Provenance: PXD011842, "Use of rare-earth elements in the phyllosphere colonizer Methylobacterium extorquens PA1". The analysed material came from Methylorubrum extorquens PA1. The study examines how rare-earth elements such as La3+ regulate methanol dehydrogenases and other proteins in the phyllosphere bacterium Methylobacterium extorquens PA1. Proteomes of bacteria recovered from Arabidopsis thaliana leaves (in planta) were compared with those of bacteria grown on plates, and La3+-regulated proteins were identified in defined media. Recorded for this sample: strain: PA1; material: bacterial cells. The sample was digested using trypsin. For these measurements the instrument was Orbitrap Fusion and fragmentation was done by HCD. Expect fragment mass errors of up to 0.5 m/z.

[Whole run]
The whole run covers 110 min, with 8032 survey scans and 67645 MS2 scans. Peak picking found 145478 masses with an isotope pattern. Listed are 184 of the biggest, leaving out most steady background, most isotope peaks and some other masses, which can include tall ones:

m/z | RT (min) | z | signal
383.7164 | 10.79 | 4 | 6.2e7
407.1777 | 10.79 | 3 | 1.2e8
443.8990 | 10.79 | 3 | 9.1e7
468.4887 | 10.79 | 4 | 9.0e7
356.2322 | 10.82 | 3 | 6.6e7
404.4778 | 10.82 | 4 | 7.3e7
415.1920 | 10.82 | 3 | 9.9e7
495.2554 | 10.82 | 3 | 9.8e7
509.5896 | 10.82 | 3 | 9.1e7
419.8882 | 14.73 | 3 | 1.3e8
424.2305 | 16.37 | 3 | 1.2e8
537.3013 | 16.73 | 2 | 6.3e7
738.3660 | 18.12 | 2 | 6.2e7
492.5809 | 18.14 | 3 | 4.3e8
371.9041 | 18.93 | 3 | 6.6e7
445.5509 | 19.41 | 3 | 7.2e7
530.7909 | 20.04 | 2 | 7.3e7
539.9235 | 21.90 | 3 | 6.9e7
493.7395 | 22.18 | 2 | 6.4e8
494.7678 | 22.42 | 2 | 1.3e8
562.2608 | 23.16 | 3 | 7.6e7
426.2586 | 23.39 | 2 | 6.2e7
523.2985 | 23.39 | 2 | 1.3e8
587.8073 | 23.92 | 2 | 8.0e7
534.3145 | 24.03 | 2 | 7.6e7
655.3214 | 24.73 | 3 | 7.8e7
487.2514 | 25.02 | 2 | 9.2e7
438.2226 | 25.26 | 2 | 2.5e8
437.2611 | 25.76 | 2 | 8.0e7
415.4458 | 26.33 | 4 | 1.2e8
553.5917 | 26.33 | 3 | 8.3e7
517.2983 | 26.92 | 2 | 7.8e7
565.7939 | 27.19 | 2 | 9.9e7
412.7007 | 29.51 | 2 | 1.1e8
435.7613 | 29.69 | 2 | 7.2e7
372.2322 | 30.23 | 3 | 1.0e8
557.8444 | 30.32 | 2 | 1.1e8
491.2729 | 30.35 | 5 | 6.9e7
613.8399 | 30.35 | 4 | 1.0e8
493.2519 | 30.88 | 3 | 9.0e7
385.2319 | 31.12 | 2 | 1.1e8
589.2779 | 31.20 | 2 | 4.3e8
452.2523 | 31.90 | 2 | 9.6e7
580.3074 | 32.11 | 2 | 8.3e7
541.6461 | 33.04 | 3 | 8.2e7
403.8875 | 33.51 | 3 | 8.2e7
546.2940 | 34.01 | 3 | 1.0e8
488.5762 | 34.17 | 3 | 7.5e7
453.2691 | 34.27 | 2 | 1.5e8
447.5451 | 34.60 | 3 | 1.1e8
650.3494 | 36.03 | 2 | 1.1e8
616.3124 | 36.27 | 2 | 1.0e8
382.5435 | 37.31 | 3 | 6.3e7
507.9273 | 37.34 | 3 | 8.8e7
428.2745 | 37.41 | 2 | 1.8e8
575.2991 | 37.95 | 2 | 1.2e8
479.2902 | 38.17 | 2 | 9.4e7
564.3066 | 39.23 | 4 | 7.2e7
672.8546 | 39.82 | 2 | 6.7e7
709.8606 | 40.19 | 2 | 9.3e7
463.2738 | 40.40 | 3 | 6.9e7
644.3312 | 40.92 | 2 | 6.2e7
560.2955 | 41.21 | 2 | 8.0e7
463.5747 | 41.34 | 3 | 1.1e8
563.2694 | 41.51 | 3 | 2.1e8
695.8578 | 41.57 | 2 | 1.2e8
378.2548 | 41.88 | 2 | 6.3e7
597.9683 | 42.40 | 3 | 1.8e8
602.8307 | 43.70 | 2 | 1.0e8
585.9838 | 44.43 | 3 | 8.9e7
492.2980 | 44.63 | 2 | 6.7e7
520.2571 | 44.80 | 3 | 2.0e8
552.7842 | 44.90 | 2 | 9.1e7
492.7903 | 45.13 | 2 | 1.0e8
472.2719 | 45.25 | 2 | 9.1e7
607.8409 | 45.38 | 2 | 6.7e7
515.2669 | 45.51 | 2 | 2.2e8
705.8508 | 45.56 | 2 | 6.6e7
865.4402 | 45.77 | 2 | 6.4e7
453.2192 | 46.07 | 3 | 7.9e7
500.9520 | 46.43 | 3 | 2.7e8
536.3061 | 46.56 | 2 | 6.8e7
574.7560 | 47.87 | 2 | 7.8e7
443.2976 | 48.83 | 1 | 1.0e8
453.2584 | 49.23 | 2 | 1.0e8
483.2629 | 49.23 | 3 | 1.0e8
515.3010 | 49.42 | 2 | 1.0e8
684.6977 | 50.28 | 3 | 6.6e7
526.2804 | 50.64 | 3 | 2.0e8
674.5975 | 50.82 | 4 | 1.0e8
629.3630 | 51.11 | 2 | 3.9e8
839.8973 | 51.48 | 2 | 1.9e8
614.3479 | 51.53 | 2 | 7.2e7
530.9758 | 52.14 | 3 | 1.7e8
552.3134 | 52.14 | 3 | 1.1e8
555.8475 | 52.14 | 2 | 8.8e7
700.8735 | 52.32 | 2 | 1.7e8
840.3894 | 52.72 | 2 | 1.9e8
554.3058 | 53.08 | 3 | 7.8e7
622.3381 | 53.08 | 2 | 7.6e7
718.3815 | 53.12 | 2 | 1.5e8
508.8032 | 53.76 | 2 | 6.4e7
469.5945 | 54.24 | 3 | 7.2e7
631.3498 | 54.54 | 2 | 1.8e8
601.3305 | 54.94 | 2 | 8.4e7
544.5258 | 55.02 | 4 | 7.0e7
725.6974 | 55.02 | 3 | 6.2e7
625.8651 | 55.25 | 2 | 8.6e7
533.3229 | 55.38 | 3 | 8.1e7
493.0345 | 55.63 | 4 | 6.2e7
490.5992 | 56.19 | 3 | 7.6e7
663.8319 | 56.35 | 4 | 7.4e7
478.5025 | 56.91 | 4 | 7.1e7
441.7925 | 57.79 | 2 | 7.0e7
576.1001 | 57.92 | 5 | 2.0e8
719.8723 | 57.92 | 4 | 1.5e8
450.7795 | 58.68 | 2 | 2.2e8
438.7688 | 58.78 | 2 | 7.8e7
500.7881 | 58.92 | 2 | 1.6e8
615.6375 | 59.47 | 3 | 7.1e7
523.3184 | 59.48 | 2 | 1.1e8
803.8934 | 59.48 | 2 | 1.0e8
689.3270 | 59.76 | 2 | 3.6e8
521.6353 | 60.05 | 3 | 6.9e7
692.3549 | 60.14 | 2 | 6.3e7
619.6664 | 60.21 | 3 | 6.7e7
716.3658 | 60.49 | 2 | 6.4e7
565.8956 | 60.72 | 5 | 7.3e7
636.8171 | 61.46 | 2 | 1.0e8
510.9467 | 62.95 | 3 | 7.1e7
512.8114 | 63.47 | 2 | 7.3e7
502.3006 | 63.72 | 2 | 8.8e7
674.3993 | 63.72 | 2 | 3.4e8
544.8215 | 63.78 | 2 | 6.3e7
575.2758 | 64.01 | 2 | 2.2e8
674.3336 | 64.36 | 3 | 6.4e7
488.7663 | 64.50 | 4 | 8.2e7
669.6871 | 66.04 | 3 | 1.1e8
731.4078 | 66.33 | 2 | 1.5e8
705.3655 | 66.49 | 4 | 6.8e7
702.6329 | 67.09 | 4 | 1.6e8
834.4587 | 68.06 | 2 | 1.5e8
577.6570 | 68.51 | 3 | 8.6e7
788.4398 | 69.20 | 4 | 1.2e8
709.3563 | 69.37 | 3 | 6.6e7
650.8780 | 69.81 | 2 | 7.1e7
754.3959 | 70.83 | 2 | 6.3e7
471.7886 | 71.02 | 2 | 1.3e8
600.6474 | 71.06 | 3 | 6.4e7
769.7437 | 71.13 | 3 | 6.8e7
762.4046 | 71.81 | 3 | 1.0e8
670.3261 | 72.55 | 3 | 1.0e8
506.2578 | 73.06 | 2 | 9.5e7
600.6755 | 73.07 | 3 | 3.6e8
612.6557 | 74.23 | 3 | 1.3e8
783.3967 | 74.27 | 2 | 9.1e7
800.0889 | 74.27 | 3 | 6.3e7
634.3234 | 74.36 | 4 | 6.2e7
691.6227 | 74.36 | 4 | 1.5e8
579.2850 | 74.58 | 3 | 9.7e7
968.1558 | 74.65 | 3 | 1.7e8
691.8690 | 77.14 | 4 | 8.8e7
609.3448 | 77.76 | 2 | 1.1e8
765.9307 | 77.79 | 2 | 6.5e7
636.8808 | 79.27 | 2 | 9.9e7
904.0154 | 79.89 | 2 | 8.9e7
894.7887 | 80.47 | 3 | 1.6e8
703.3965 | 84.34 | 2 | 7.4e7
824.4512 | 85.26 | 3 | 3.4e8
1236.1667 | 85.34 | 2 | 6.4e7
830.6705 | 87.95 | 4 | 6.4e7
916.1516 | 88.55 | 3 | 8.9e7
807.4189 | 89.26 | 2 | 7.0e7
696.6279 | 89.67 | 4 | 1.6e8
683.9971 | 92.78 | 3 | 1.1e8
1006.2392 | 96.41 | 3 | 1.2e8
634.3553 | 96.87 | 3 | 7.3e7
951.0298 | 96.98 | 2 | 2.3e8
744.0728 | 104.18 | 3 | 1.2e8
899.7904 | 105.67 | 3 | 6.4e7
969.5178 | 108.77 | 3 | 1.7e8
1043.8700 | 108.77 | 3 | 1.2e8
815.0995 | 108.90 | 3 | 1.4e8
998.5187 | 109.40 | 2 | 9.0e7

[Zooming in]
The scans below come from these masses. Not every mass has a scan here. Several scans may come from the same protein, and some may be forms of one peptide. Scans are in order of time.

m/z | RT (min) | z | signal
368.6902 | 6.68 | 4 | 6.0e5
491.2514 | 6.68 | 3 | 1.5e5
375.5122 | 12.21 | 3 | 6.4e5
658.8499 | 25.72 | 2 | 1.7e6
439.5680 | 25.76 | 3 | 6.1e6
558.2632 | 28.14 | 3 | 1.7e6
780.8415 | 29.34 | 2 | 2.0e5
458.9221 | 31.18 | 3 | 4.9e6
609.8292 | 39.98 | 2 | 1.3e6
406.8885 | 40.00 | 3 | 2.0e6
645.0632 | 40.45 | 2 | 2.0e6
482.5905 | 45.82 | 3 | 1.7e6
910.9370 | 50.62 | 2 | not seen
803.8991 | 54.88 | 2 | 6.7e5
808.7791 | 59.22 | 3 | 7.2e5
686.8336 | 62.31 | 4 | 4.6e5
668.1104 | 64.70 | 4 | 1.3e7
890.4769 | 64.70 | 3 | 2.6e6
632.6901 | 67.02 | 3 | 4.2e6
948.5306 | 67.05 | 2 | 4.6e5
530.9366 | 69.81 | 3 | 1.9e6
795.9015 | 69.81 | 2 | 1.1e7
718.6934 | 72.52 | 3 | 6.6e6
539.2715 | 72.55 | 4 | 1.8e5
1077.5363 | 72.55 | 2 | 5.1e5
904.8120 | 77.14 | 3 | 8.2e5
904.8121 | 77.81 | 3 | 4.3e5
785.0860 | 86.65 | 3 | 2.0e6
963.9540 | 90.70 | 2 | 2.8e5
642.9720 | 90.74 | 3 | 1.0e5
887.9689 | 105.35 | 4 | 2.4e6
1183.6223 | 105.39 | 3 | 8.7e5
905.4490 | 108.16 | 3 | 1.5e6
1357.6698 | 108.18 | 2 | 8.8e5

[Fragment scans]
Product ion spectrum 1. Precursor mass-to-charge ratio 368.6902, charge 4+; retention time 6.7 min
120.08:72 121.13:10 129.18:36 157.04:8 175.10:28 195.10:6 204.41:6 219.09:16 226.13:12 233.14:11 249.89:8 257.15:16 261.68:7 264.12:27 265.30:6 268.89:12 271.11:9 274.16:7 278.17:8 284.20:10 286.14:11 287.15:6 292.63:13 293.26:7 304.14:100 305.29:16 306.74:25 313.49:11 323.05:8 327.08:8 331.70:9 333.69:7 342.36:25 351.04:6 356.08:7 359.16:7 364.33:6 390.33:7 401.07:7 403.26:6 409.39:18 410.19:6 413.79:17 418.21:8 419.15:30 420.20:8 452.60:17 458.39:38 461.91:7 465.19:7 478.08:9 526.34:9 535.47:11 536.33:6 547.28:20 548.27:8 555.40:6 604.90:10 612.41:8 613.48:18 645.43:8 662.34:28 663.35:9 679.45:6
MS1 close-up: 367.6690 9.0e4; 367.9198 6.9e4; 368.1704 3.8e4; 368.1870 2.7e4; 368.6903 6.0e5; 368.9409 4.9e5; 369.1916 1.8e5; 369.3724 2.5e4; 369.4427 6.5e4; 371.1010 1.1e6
Annotated peaks: 175.10 = y_1, 304.14 = y_2, 419.15 = y_3, 547.28 = y_4, 662.34 = y_5, 331.70 = y_5++, 478.08 = y_8++, 613.48 = y_10++, 458.39 = y_11+++, 286.14 = y_2-H2O, 219.09 = a_2, 120.08 = immonium F, 420.20 = y_3 isotope, 548.27 = y_4 isotope, 663.35 = y_5 isotope
Call: VFNRHGVDKDER
Certainty: confident, 99%

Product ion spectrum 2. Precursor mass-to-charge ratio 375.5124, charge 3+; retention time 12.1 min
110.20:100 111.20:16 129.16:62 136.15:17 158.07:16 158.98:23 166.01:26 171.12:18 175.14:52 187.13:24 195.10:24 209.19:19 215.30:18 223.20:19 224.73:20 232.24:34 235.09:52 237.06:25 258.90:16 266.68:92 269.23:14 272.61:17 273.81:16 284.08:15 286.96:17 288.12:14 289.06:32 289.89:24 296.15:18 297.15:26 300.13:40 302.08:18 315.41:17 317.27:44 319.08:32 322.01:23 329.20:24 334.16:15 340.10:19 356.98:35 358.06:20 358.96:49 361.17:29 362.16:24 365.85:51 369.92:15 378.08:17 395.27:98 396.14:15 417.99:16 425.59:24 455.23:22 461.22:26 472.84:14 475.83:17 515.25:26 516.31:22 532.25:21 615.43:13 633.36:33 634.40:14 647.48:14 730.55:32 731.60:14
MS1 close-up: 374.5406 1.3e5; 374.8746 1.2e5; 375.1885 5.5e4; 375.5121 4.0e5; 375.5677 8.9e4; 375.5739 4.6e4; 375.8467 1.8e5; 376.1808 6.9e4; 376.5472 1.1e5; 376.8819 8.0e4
Annotated peaks: 175.14 = y_1, 232.24 = y_2, 532.25 = y_4, 266.68 = y_4++, 633.36 = y_5, 317.27 = y_5++, 297.15 = b_5++, 475.83 = b_8++, 365.85 = b_6++ or y_6++, 395.27 = y_3 or b_3, 730.55 = y_6 or b_6, 369.92 = precursor-H2O+++, 110.20 = immonium H, 136.15 = immonium Y, 634.40 = y_5 isotope
Call: (+43.01)-DVHPTHYGR
Certainty: leaning, 80%

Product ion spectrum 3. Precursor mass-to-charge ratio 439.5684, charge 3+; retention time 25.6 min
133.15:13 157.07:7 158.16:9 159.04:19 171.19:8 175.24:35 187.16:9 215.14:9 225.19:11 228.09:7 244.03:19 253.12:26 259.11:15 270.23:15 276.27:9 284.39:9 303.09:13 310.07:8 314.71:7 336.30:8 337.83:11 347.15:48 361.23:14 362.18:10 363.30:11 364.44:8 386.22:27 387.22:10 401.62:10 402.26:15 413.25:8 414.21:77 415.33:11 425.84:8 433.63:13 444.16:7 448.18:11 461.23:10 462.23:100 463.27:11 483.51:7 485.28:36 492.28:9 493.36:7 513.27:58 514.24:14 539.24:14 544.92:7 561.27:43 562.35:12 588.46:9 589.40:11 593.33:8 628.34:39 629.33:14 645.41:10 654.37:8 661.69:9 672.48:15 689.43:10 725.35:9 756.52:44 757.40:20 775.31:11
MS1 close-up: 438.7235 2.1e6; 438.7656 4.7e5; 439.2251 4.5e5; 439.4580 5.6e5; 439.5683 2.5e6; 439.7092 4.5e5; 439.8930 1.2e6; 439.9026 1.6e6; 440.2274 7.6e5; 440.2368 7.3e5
Annotated peaks: 175.24 = y_1, 276.27 = y_2, 347.15 = y_3, 462.23 = y_4, 561.27 = y_5, 689.43 = y_6, 244.03 = b_2, 414.21 = b_4, 513.27 = b_5, 628.34 = b_6, 314.71 = b_6++, 756.52 = b_7, 157.07 = y_1-H2O, 259.11 = y_2-NH3, 444.16 = y_4-H2O, 336.30 = y_6-H2O++, 386.22 = a_4, 485.28 = a_5 or b_9++, 433.63 = precursor-H2O+++, 415.33 = b_4 isotope, 463.27 = y_4 isotope, 514.24 = b_5 isotope, 562.35 = y_5 isotope, 629.33 = b_6 isotope, 757.40 = b_7 isotope
Call: RSGIVDQVDATR
Certainty: confident, 99%

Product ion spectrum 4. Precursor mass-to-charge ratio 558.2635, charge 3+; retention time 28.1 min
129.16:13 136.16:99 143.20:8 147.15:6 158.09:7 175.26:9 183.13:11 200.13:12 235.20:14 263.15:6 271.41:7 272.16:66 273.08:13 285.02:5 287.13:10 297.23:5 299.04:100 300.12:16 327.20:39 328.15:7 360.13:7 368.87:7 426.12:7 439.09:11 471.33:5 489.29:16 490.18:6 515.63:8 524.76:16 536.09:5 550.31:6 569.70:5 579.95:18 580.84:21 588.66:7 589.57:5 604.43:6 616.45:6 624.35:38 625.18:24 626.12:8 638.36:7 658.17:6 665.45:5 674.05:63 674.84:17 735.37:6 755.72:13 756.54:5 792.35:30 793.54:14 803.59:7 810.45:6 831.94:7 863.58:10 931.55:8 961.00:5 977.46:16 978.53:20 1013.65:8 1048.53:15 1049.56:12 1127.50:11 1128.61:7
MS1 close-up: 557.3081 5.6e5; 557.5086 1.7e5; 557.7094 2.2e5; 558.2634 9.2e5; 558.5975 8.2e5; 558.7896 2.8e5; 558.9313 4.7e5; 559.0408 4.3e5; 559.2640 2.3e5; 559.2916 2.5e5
Annotated peaks: 147.15 = y_1, 360.13 = y_3, 489.29 = y_4, 604.43 = y_5, 735.37 = y_6, 792.35 = y_7, 977.46 = y_9, 1048.53 = y_10, 524.76 = y_10++, 624.35 = y_12++, 674.05 = y_13++, 327.20 = b_2, 426.12 = b_3, 810.45 = b_7, 129.16 = y_1-H2O, 471.33 = y_4-H2O, 579.95 = y_11-H2O++, 299.04 = a_2, 136.16 = immonium Y, 490.18 = y_4 isotope, 793.54 = y_7 isotope, 1049.56 = y_10 isotope
Call: YYVAQANAGMDEGRK
Certainty: confident, 99%

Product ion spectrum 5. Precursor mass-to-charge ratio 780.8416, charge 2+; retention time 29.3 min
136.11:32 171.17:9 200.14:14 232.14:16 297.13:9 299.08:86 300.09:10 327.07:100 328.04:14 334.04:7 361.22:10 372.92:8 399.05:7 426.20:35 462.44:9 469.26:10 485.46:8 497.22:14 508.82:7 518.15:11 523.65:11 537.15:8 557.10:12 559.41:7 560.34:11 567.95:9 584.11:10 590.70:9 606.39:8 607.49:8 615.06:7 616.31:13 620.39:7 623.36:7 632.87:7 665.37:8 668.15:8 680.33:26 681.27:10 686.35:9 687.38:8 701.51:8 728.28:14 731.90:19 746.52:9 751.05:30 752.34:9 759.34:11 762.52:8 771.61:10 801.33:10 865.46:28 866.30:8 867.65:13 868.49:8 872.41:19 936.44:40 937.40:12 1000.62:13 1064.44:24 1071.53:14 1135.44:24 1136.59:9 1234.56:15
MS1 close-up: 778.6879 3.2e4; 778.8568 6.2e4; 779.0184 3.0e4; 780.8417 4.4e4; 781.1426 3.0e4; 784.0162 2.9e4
Compared with scan 4, this peptide measures about 112.10 Da lighter. Recurring here: scan 4's b_2 and b_3. Shifted by that mass: scan 4's y_6 to 623.36 (y_5 here), y_7 to 680.33 (y_6 here), y_9 to 865.46 (y_8 here), y_10 to 936.44 (y_9 here).
Annotated peaks: 232.14 = y_2, 361.22 = y_3, 623.36 = y_5, 680.33 = y_6, 865.46 = y_8, 936.44 = y_9, 1064.44 = y_10, 1135.44 = y_11, 1234.56 = y_12, 327.07 = b_2, 426.20 = b_3, 497.22 = b_4, 559.41 = y_11-H2O++, 299.08 = a_2, 469.26 = a_4, 681.27 = y_6 isotope, 866.30 = y_8 isotope, 937.40 = y_9 isotope, 1136.59 = y_11 isotope
Call: YYVAQANAGM(+15.99)DEGR
Certainty: confident, 99%

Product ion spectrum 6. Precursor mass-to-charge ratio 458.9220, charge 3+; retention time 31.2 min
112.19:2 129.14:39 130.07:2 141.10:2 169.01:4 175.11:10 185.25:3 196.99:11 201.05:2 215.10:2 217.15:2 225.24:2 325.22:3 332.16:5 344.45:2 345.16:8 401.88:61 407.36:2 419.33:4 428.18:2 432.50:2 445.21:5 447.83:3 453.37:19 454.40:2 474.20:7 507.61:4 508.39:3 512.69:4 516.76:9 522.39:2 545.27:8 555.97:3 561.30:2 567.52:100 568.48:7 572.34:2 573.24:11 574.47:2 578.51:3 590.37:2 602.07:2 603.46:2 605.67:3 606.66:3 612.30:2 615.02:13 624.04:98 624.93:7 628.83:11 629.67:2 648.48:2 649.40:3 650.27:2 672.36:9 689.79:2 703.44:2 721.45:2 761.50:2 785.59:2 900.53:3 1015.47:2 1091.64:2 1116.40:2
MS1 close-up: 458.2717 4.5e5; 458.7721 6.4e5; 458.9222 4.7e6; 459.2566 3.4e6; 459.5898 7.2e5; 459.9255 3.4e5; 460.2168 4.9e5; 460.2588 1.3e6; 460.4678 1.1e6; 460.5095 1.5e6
Annotated peaks: 175.11 = y_1, 590.37 = y_4, 401.88 = y_6++, 516.76 = y_8++, 567.52 = y_9++, 624.04 = y_10++, 573.24 = b_5, 474.20 = y_3-NH3, 672.36 = y_5-NH3, 615.02 = y_10-H2O++, 325.22 = b_3-H2O
Call: KLTDDLVVC(+57.02)RR
Certainty: confident, 99%

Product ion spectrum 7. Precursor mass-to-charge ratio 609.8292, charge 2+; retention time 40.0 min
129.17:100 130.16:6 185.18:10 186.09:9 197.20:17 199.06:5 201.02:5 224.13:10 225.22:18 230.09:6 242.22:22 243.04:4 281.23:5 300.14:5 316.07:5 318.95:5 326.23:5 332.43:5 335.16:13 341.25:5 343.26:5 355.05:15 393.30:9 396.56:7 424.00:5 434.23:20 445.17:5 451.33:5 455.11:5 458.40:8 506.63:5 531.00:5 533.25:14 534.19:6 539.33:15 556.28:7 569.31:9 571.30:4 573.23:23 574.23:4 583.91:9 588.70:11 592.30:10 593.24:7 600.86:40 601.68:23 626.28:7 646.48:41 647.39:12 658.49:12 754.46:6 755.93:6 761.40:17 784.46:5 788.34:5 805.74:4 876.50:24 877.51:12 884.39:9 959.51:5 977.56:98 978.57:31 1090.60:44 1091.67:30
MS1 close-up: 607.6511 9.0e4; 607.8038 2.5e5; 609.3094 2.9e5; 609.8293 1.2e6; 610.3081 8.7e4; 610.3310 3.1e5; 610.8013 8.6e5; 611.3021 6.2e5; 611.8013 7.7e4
Annotated peaks: 335.16 = y_2, 434.23 = y_3, 533.25 = y_4, 646.48 = y_5, 761.40 = y_6, 876.50 = y_7, 977.56 = y_8, 1090.60 = y_9, 242.22 = b_2, 343.26 = b_3, 458.40 = b_4, 573.23 = b_5, 393.30 = b_7++, 884.39 = b_8, 959.51 = y_8-H2O, 224.13 = b_2-H2O, 225.22 = b_2-NH3, 326.23 = b_3-NH3, 556.28 = b_5-NH3, 600.86 = precursor-H2O++, 534.19 = y_4 isotope, 574.23 = b_5 isotope, 647.39 = y_5 isotope, 877.51 = y_7 isotope, 978.57 = y_8 isotope, 1091.67 = y_9 isotope
Call: KLTDDLVVC(+57.02)R
Certainty: confident, 99%

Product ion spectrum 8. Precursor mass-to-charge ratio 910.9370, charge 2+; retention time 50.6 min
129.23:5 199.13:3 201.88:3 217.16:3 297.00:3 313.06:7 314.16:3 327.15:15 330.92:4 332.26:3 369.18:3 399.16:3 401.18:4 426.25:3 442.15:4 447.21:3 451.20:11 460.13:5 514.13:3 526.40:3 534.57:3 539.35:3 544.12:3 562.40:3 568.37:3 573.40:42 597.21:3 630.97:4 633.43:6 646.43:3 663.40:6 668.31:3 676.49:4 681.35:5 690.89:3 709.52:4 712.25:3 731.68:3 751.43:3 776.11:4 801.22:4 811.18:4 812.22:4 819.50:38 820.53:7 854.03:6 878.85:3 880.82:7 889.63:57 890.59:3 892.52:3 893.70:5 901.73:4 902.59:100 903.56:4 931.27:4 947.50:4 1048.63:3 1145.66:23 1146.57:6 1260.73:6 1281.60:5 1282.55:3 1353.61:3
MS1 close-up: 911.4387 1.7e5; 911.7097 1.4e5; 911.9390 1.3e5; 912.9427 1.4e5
Annotated peaks: 451.20 = y_3, 819.50 = y_7, 947.50 = y_8, 1048.63 = y_9, 1145.66 = y_10, 573.40 = y_10++, 1260.73 = y_11, 630.97 = y_11++, 681.35 = y_12++, 854.03 = y_15++, 460.13 = b_4, 313.06 = b_3-H2O, 442.15 = b_4-H2O, 1353.61 = b_13-NH3, 820.53 = y_7 isotope, 1146.57 = y_10 isotope
Call: (+43.01)-ASEETDPTKPGVDIYR
Certainty: leaning, 80%

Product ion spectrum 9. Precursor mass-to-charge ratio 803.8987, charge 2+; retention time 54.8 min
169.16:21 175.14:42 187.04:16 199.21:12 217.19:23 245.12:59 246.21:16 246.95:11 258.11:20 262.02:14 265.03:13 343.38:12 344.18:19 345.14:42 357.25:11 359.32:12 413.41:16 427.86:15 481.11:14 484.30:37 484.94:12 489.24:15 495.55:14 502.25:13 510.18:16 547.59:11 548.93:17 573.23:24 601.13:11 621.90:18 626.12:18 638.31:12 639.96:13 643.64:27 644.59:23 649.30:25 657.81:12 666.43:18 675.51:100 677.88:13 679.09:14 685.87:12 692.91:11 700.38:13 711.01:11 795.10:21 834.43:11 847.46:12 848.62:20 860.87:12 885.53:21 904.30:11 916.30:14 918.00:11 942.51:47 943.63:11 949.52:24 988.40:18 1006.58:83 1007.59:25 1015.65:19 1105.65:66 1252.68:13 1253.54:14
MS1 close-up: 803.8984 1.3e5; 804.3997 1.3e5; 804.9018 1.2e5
Annotated peaks: 175.14 = y_1, 246.21 = y_2, 345.14 = y_3, 848.62 = y_8, 949.52 = y_9, 1006.58 = y_10, 1105.65 = y_11, 1252.68 = y_12, 675.51 = y_13++, 711.01 = y_14++, 187.04 = b_2, 258.11 = b_3, 502.25 = b_5, 169.16 = b_2-H2O, 484.30 = b_5-H2O, 795.10 = precursor-H2O++, 1007.59 = y_10 isotope
Call: ADAPFVGTGM(+15.99)EAVVAR
Certainty: confident, 99%

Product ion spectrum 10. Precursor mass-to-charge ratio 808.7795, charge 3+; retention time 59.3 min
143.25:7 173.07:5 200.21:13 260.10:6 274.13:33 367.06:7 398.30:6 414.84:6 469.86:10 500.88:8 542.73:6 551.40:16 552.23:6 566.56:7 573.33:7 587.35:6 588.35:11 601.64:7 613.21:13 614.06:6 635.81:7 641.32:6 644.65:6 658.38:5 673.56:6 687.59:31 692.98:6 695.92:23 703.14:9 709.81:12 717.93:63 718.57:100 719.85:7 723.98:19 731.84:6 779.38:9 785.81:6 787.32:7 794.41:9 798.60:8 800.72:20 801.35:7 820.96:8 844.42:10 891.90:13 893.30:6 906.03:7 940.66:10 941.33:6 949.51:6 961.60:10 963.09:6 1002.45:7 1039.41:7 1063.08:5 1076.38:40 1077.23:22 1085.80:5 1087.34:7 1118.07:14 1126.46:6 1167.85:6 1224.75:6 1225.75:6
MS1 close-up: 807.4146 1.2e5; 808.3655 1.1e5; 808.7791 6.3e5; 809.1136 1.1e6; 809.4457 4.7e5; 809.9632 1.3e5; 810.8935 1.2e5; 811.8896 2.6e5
Annotated peaks: 1224.75 = y_12, 613.21 = y_12++, 274.13 = y_2 or b_3, 551.40 = b_10++ or b_16+++, 717.93 = y_20+++ or b_21+++, 1076.38 = y_20++ or b_21++
Call: ASDVRDTSLRVPPGVTGTIVEVR
Certainty: leaning, 80%

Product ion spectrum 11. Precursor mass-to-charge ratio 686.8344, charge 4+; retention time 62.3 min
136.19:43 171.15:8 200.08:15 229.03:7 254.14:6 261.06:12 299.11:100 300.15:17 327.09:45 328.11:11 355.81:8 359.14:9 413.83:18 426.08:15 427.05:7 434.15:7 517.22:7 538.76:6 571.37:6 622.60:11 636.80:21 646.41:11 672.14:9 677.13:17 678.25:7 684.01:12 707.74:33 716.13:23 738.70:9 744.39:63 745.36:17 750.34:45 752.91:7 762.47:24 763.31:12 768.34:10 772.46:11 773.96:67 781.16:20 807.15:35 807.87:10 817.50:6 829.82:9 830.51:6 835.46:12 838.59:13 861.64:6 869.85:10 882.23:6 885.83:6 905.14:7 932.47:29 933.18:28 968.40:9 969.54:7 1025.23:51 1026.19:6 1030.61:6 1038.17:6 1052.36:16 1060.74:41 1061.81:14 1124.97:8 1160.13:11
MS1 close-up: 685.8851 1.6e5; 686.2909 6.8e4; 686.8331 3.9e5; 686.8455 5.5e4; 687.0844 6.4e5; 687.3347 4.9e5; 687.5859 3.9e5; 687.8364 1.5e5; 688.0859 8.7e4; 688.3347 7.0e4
Against scan 4, this peptide measures about 1071.54 Da heavier. The peaks in common include that scan's b_2 and b_3. Shifted by that mass, divided by the ion's charge: scan 4's y_10++ to 1060.74 (y_19++ here), y_12++ to 1160.13 (y_21++ here).
Annotated peaks: 434.15 = y_3, 646.41 = y_5, 781.16 = y_13++, 838.59 = y_14++, 932.47 = y_16++, 968.40 = y_17++, 1025.23 = y_18++, 684.01 = y_18+++, 1060.74 = y_19++, 707.74 = y_19+++, 1124.97 = y_20++, 750.34 = y_20+++, 1160.13 = y_21++, 773.96 = y_21+++, 807.15 = y_22+++, 327.09 = b_2, 426.08 = b_3, 299.11 = a_2, 136.19 = immonium Y
Call: YYVAQANAGMDEGRKLTDDLVVC(+57.02)R
Certainty: confident, 99%

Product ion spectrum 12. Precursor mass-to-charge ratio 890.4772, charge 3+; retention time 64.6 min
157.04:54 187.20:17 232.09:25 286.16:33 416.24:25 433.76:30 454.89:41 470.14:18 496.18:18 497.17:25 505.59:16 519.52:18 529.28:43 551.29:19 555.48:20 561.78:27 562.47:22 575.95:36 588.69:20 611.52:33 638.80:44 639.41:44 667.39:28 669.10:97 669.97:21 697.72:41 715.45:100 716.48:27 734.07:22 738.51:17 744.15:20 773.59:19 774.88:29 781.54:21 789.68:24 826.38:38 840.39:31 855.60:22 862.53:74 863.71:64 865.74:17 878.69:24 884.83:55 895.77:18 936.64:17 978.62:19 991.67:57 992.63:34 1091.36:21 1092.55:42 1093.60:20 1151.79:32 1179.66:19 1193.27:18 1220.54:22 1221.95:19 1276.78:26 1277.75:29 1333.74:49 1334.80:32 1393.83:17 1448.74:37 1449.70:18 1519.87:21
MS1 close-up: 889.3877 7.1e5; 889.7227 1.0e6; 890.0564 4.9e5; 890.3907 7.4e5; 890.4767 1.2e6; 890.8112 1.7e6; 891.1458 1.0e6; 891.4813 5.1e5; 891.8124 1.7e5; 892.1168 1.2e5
Annotated peaks: 232.09 = y_2, 416.24 = y_4, 529.28 = y_5, 715.45 = y_7, 862.53 = y_8, 991.67 = y_9, 1092.55 = y_10, 1179.66 = y_11, 1276.78 = y_12, 638.80 = y_12++, 1333.74 = y_13, 667.39 = y_13++, 1448.74 = y_14, 1519.87 = y_15, 157.04 = b_2, 286.16 = b_3, 738.51 = b_7, 519.52 = b_10++, 575.95 = b_11++, 611.52 = b_12++, 669.10 = b_13++, 1393.83 = b_14, 697.72 = b_14++, 789.68 = b_16++, 840.39 = b_17++, 884.83 = precursor-H2O+++, 716.48 = y_7 isotope, 992.63 = y_9 isotope, 1093.60 = y_10 isotope, 1334.80 = y_13 isotope, 1449.70 = y_14 isotope
Call: VGEPVKKGEIIADGPSTEFGELALGR
Certainty: confident, 99%

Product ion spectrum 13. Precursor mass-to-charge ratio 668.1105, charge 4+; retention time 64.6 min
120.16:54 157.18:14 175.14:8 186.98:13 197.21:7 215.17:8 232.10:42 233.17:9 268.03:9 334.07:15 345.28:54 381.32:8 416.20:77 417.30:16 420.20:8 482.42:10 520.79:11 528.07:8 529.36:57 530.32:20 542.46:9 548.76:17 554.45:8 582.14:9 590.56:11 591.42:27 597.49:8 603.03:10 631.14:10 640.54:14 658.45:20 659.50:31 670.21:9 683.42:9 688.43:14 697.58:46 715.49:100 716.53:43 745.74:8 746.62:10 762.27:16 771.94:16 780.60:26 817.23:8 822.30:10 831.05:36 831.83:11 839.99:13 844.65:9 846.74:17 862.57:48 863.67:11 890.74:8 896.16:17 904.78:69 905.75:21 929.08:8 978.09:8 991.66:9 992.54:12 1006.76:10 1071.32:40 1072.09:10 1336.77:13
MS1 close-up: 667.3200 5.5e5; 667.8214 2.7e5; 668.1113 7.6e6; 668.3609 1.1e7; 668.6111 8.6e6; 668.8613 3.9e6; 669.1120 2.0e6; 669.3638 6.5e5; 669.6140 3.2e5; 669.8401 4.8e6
Same neutral mass as scan 12, in a different charge state and at about the same time. The peaks in common include that scan's b_14++, b_17++, y_2, y_4, y_5, y_7, y_8 and y_9.
Annotated peaks: 175.14 = y_1, 232.10 = y_2, 345.28 = y_3, 416.20 = y_4, 529.36 = y_5, 658.45 = y_6, 715.49 = y_7, 862.57 = y_8, 991.66 = y_9, 590.56 = y_11++, 817.23 = y_16++, 157.18 = b_2, 482.42 = b_5, 1336.77 = b_13, 697.58 = b_14++, 839.99 = b_17++, 904.78 = b_18++, 978.09 = b_19++, 1006.76 = b_20++, 1071.32 = b_21++, 215.17 = y_2-NH3, 929.08 = y_18-H2O++, 688.43 = b_14-H2O++, 780.60 = b_16-H2O++, 831.05 = b_17-H2O++, 120.16 = immonium F, 417.30 = y_4 isotope, 530.32 = y_5 isotope, 716.53 = y_7 isotope, 863.67 = y_8 isotope
Call: VGEPVKKGEIIADGPSTEFGELALGR
Certainty: confident, 99%

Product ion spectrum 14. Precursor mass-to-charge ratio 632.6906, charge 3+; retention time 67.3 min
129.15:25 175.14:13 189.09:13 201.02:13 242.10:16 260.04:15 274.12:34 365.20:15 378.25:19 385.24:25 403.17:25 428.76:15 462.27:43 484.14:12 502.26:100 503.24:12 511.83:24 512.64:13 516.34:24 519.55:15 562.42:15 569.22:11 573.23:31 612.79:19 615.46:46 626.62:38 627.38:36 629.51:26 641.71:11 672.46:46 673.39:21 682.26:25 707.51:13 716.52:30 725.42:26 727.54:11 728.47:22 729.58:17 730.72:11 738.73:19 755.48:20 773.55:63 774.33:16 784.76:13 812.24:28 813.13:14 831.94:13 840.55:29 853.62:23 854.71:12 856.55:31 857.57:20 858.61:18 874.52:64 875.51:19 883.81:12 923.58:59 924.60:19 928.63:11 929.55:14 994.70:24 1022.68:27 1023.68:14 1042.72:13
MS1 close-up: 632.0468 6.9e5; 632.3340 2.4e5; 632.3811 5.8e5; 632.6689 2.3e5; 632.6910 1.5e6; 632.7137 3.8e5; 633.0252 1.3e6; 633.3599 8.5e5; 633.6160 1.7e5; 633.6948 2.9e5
Annotated peaks: 175.14 = y_1, 274.12 = y_2, 403.17 = y_3, 502.26 = y_4, 615.46 = y_5, 716.52 = y_6, 773.55 = y_7, 874.52 = y_8, 840.55 = y_16++, 573.23 = b_5, 672.46 = b_6, 923.58 = b_9, 462.27 = b_9++, 1022.68 = b_10, 511.83 = b_10++, 562.42 = b_11++, 641.71 = b_13++, 812.24 = b_16++, 755.48 = y_7-H2O, 856.55 = y_8-H2O, 189.09 = a_2, 385.24 = y_3-H2O or b_7++, 626.62 = precursor-H2O+++, 503.24 = y_4 isotope, 673.39 = b_6 isotope, 875.51 = y_8 isotope, 924.60 = b_9 isotope, 1023.68 = b_10 isotope
Call: DTSLRVPPGVTGTIVEVR
Certainty: confident, 99%

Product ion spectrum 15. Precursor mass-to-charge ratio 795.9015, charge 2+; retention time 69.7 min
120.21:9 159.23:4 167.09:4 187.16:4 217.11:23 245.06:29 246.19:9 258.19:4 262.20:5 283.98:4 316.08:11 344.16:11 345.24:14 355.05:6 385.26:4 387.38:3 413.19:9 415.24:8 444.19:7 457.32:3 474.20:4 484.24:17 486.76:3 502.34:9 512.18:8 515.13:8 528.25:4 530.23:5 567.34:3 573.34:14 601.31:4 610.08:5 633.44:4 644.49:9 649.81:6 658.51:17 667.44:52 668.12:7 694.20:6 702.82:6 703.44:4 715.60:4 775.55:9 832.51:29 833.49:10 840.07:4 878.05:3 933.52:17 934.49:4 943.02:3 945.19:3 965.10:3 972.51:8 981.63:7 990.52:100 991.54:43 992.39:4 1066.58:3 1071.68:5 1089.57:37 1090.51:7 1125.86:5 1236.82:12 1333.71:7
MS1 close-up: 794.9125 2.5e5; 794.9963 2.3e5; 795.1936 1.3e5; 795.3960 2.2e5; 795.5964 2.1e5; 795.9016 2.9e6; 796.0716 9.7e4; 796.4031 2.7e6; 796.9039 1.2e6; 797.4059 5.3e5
Against scan 9, this peptide measures about 15.99 Da lighter. Shared peaks include that scan's b_2, b_3, b_5 and y_3. Moved by the same mass: that scan's y_8 to 832.51, y_9 to 933.52, y_10 to 990.52, y_11 to 1089.57, y_12 to 1236.82.
Annotated peaks: 345.24 = y_3, 444.19 = y_4, 644.49 = y_6, 775.55 = y_7, 832.51 = y_8, 933.52 = y_9, 990.52 = y_10, 1089.57 = y_11, 1236.82 = y_12, 1333.71 = y_13, 667.44 = y_13++, 187.16 = b_2, 258.19 = b_3, 355.05 = b_4, 502.34 = b_5, 601.31 = b_6, 658.51 = b_7, 972.51 = y_10-H2O, 1071.68 = y_11-H2O, 484.24 = b_5-H2O, 159.23 = a_2, 474.20 = a_5, 573.34 = a_6, 120.21 = immonium F, 833.49 = y_8 isotope, 934.49 = y_9 isotope, 991.54 = y_10 isotope, 1090.51 = y_11 isotope
Call: ADAPFVGTGMEAVVAR
Certainty: confident, 99%

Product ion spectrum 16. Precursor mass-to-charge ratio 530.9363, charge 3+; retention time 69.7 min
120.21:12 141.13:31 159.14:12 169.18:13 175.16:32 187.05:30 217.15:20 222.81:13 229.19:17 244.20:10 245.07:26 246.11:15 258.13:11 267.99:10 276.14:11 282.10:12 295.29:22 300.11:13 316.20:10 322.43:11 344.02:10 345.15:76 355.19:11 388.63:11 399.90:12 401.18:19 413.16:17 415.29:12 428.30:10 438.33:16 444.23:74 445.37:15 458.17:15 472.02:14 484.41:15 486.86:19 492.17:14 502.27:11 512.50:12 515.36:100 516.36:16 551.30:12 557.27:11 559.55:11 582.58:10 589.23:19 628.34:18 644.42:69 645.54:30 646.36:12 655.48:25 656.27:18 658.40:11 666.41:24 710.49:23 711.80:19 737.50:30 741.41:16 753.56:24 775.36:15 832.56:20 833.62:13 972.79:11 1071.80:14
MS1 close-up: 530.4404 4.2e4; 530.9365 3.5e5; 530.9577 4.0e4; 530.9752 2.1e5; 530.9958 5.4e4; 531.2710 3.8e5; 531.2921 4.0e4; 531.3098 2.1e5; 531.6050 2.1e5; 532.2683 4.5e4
The same neutral mass as scan 15, at another charge and at about the same time. Shared peaks include that scan's b_3, b_4, b_5, y_3, y_4, y_6, y_7 and y_8.
Annotated peaks: 175.16 = y_1, 345.15 = y_3, 444.23 = y_4, 222.81 = y_4++, 515.36 = y_5, 644.42 = y_6, 775.36 = y_7, 832.56 = y_8, 187.05 = b_2, 258.13 = b_3, 355.19 = b_4, 502.27 = b_5, 229.19 = y_2-NH3, 741.41 = b_8-H2O, 399.90 = b_9-H2O++, 159.14 = a_2, 658.40 = b_7 or y_13-H2O++, 120.21 = immonium F, 445.37 = y_4 isotope, 516.36 = y_5 isotope, 645.54 = y_6 isotope, 833.62 = y_8 isotope
Call: ADAPFVGTGMEAVVAR
Certainty: confident, 99%

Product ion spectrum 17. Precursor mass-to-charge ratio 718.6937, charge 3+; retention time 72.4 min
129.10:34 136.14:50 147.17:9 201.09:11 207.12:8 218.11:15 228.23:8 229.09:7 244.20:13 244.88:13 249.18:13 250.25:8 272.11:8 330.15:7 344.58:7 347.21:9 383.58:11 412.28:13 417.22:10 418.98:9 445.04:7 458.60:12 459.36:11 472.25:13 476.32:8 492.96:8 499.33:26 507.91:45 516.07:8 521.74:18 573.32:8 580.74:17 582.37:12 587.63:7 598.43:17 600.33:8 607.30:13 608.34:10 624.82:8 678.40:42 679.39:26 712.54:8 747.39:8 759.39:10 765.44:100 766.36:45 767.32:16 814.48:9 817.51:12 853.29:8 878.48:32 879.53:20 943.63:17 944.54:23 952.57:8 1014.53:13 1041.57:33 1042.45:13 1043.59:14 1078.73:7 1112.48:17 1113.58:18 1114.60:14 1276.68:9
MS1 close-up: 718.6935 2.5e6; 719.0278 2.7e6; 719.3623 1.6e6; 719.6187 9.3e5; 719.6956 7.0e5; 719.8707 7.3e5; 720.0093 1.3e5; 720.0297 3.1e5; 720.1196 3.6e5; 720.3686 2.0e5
Annotated peaks: 147.17 = y_1, 218.11 = y_2, 347.21 = y_3, 476.32 = y_4, 607.30 = y_5, 678.40 = y_6, 765.44 = y_7, 878.48 = y_8, 1041.57 = y_9, 1112.48 = y_10, 228.23 = b_2, 499.33 = b_5, 598.43 = b_6, 814.48 = b_8, 943.63 = b_9, 472.25 = b_9++, 1113.58 = b_11, 1276.68 = b_12, 129.10 = y_1-H2O, 330.15 = y_3-NH3, 747.39 = y_7-H2O, 201.09 = y_2-NH3 or b_4++, 136.14 = immonium Y, 766.36 = y_7 isotope, 879.53 = y_8 isotope, 1042.45 = y_9 isotope, 1114.60 = b_11 isotope
Call: VKDGVVTDEVAYLSAMEEAK
Certainty: confident, 99%

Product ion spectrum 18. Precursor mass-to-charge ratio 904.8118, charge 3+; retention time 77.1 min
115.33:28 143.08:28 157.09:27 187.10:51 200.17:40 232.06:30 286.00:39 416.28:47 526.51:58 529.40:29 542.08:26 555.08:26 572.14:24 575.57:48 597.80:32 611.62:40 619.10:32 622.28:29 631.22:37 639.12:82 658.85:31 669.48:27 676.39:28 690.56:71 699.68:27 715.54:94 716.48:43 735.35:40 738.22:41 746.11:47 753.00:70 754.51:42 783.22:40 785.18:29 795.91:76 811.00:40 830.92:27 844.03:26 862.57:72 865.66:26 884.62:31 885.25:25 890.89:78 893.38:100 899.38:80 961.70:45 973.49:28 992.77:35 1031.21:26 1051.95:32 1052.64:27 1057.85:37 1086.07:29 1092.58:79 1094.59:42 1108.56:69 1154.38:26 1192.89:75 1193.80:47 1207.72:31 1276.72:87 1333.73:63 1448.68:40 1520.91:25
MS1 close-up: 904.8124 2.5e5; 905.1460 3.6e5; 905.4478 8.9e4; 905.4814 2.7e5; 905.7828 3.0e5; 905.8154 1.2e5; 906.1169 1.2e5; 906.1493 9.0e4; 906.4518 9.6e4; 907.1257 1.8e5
Annotated peaks: none made
Call: unidentified

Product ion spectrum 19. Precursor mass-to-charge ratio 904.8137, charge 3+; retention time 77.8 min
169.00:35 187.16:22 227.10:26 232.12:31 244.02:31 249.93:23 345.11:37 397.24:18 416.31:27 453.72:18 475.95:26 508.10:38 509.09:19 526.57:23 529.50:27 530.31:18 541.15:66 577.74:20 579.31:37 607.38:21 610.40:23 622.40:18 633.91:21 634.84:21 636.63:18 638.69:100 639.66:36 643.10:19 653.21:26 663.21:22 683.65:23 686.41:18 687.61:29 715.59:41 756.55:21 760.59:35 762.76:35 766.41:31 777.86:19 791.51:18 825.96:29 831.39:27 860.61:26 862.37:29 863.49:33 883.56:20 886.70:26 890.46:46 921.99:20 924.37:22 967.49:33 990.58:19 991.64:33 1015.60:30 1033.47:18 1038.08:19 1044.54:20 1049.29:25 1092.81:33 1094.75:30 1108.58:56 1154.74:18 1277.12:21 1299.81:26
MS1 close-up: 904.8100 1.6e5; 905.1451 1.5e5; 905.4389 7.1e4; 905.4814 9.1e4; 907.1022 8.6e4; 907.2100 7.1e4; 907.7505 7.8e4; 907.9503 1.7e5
Annotated peaks: 232.12 = y_2, 345.11 = y_3, 416.31 = y_4, 529.50 = y_5, 715.59 = y_7, 862.37 = y_8, 991.64 = y_9, 760.59 = y_15++, 687.61 = y_20+++, 1094.75 = y_21++, 653.21 = b_6, 967.49 = b_9, 1092.81 = b_21++, 766.41 = b_22+++, 990.58 = b_19-H2O++, 541.15 = b_16+++ or b_10++
Call: (+43.01)-VGEPVKKGEIIADGPSTEFGELALGR
Certainty: tentative, 45%
Could also be: VGEPVKK(+43.01)GEIIADGPSTEFGELALGR [doubtful, 25%]; VGEPVK(+43.01)KGEIIADGPSTEFGELALGR [doubtful, 20%]

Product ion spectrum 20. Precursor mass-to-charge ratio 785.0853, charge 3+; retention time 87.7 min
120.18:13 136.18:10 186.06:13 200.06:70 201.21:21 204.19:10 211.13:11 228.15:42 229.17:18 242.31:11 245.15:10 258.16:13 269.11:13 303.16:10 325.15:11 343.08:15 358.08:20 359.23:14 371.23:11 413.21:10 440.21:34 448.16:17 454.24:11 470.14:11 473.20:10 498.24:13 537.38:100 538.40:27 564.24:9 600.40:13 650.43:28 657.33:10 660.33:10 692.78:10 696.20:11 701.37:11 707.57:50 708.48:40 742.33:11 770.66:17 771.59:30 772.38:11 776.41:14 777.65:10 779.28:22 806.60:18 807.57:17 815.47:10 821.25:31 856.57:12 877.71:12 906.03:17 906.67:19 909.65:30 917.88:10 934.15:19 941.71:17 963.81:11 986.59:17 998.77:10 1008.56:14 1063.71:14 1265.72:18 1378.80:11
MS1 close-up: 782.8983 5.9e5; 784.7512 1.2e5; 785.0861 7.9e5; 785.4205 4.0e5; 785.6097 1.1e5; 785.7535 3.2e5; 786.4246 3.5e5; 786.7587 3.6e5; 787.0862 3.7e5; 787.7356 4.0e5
Annotated peaks: 204.19 = y_2, 303.16 = y_3, 701.37 = y_7, 909.65 = y_9, 1008.56 = y_10, 1265.72 = y_13, 1378.80 = y_14, 771.59 = y_15++, 821.25 = y_16++, 877.71 = y_17++, 906.03 = y_18++, 941.71 = y_19++, 1063.71 = y_21++, 228.15 = b_2, 343.08 = b_3, 600.40 = b_6, 186.06 = y_2-H2O, 211.13 = b_2-NH3, 325.15 = b_3-H2O, 454.24 = b_4-H2O, 200.06 = a_2, 779.28 = precursor-H2O+++, 136.18 = immonium Y
Call: NLDEAGIVYIGAEVHAGDILVGK
Certainty: confident, 99%

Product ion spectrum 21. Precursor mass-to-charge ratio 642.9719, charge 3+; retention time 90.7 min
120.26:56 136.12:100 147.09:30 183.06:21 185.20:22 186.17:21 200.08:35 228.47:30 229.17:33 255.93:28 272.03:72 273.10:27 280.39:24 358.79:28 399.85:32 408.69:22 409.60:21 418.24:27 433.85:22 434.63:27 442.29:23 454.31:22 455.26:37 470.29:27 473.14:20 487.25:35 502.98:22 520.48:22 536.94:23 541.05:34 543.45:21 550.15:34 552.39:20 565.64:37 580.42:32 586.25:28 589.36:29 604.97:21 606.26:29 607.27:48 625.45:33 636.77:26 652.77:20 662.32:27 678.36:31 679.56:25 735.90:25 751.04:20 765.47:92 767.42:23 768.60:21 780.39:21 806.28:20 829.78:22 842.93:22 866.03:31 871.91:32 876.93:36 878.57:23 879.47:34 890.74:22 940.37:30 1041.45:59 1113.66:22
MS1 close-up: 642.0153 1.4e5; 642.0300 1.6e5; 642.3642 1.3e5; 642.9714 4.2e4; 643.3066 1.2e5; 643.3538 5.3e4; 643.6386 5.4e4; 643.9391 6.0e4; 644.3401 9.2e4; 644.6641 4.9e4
Against scan 17, this peptide measures about 227.17 Da lighter. Recurring here: scan 17's y_1, y_5, y_6, y_7 and y_9. Moved by the same mass, divided by the ion's charge: that scan's b_5 to 272.03 (b_3 here), b_9++ to 358.79 (b_7++ here).
Annotated peaks: 147.09 = y_1, 607.27 = y_5, 678.36 = y_6, 765.47 = y_7, 1041.45 = y_9, 606.26 = y_11++, 272.03 = b_3, 358.79 = b_7++, 625.45 = b_12++, 890.74 = b_17++, 200.08 = y_2-H2O, 454.31 = b_5-H2O, 136.12 = immonium Y
Call: DGVVTDEVAYLSAMEEAK
Certainty: fairly confident, 90%

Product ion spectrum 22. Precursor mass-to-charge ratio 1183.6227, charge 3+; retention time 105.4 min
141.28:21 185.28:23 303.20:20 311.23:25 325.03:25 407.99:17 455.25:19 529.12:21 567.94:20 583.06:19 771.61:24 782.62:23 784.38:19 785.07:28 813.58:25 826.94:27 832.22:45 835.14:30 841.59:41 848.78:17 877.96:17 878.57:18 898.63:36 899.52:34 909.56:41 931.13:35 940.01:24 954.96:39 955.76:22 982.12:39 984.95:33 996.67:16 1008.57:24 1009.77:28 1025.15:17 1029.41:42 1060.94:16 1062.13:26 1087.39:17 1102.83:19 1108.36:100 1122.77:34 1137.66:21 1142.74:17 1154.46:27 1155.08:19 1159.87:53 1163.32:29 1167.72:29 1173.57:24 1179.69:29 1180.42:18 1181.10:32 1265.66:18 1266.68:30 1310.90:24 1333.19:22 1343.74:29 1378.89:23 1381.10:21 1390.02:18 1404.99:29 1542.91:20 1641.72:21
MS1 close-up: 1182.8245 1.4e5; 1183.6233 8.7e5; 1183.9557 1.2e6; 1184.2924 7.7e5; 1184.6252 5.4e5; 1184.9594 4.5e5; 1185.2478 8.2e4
Against scan 20, this peptide measures about 1195.61 Da heavier. The peaks in common include scan 20's y_3, y_9, y_10, y_13, y_14, y_15++ and y_17++.
Annotated peaks: 303.20 = y_3, 529.12 = y_5, 909.56 = y_9, 455.25 = y_9++, 1008.57 = y_10, 1137.66 = y_11, 1265.66 = y_13, 1378.89 = y_14, 771.61 = y_15++, 877.96 = y_17++, 1333.19 = y_26++, 898.63 = b_17++, 954.96 = b_18++, 1142.74 = b_21++, 1179.69 = b_11-NH3
Call: DIPNVSEEALKNLDEAGIVYIGAEVHAGDILVGK
Certainty: fairly confident, 90%

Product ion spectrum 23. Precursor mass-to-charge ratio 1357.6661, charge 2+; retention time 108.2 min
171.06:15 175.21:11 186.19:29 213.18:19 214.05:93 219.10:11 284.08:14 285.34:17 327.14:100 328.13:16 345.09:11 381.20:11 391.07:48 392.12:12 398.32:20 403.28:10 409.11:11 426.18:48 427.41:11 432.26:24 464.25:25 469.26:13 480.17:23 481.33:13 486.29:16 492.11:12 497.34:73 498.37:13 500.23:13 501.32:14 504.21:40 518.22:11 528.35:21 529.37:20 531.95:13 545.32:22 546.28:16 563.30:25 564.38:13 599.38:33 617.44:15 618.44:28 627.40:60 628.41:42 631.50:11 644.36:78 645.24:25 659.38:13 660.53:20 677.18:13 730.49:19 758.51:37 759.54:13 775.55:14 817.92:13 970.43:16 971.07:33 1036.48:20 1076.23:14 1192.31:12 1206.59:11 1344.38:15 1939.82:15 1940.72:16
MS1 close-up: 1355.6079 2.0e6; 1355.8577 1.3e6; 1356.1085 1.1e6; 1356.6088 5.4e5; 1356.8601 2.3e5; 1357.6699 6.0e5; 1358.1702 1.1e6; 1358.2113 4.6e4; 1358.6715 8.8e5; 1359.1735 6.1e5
Annotated peaks: 175.21 = y_1, 391.07 = y_3, 504.21 = y_4, 617.44 = y_5, 730.49 = y_6, 1939.82 = y_16, 970.43 = y_16++, 214.05 = b_2, 327.14 = b_3, 426.18 = b_4, 497.34 = b_5, 644.36 = b_6, 775.55 = b_7, 486.29 = y_4-H2O, 409.11 = b_4-NH3, 480.17 = b_5-NH3, 627.40 = b_6-NH3, 186.19 = a_2, 469.26 = a_5, 392.12 = y_3 isotope, 498.37 = b_5 isotope, 645.24 = b_6 isotope, 1940.72 = y_16 isotope
Call: NVLVAFMPWNGYNFEDSILLSER
Certainty: confident, 99%

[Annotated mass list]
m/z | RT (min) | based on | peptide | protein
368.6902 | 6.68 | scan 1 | VFNRHGVDKDER | rpoB
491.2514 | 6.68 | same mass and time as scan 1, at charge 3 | VFNRHGVDKDER | rpoB
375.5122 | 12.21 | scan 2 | (+43.01)-DVHPTHYGR (uncertain) | rpoB, if the peptide is right
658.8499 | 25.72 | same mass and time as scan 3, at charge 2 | RSGIVDQVDATR | rpoB
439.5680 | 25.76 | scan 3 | RSGIVDQVDATR | rpoB
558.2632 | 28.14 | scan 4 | YYVAQANAGMDEGRK | rpoB
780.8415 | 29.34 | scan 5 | YYVAQANAGM(+15.99)DEGR | rpoB
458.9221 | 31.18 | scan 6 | KLTDDLVVC(+57.02)RR | rpoB
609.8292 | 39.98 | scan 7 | KLTDDLVVC(+57.02)R | rpoB
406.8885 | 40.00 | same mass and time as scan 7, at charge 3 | KLTDDLVVC(+57.02)R | rpoB
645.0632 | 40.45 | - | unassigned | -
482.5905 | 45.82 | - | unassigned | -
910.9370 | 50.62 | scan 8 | (+43.01)-ASEETDPTKPGVDIYR (uncertain) | rpoB, if the peptide is right
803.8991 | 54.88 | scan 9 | ADAPFVGTGM(+15.99)EAVVAR | rpoB
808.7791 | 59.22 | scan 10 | ASDVRDTSLRVPPGVTGTIVEVR (uncertain) | rpoB, if the peptide is right
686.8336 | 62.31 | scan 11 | YYVAQANAGMDEGRKLTDDLVVC(+57.02)R | rpoB
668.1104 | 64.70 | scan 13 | VGEPVKKGEIIADGPSTEFGELALGR | rpoB
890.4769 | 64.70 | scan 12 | VGEPVKKGEIIADGPSTEFGELALGR | rpoB
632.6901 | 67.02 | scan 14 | DTSLRVPPGVTGTIVEVR | rpoB
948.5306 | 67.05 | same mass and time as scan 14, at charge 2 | DTSLRVPPGVTGTIVEVR | rpoB
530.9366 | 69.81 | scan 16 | ADAPFVGTGMEAVVAR | rpoB
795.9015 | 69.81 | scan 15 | ADAPFVGTGMEAVVAR | rpoB
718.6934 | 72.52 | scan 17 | VKDGVVTDEVAYLSAMEEAK | rpoB
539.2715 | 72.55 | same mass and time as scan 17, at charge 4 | VKDGVVTDEVAYLSAMEEAK | rpoB
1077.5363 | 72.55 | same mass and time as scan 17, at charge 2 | VKDGVVTDEVAYLSAMEEAK | rpoB
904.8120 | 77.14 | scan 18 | unassigned | -
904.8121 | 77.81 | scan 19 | (+43.01)-VGEPVKKGEIIADGPSTEFGELALGR (site uncertain) | rpoB
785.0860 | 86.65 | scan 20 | NLDEAGIVYIGAEVHAGDILVGK | rpoB
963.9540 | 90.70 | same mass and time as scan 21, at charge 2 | DGVVTDEVAYLSAMEEAK | rpoB
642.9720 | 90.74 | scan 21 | DGVVTDEVAYLSAMEEAK | rpoB
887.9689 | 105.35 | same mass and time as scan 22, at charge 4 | DIPNVSEEALKNLDEAGIVYIGAEVHAGDILVGK | rpoB
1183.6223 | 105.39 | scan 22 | DIPNVSEEALKNLDEAGIVYIGAEVHAGDILVGK | rpoB
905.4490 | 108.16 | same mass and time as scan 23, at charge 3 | NVLVAFMPWNGYNFEDSILLSER | rpoB
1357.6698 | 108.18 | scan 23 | NVLVAFMPWNGYNFEDSILLSER | rpoB

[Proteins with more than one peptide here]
- Scans 1, 3, 4, 5, 6, 7, 9, 11, 12, 13, 14, 15, 16, 17, 19, 20, 21, 22 and 23: 15 peptides of DNA-directed RNA polymerase subunit beta (rpoB, A9W8N8, Methylorubrum extorquens). These scans cover residues 602-646, 703-718, 728-739, 780-828, 860-893 and 922-951 of its 1376 residues. Scans 2, 8 and 10 may belong here too.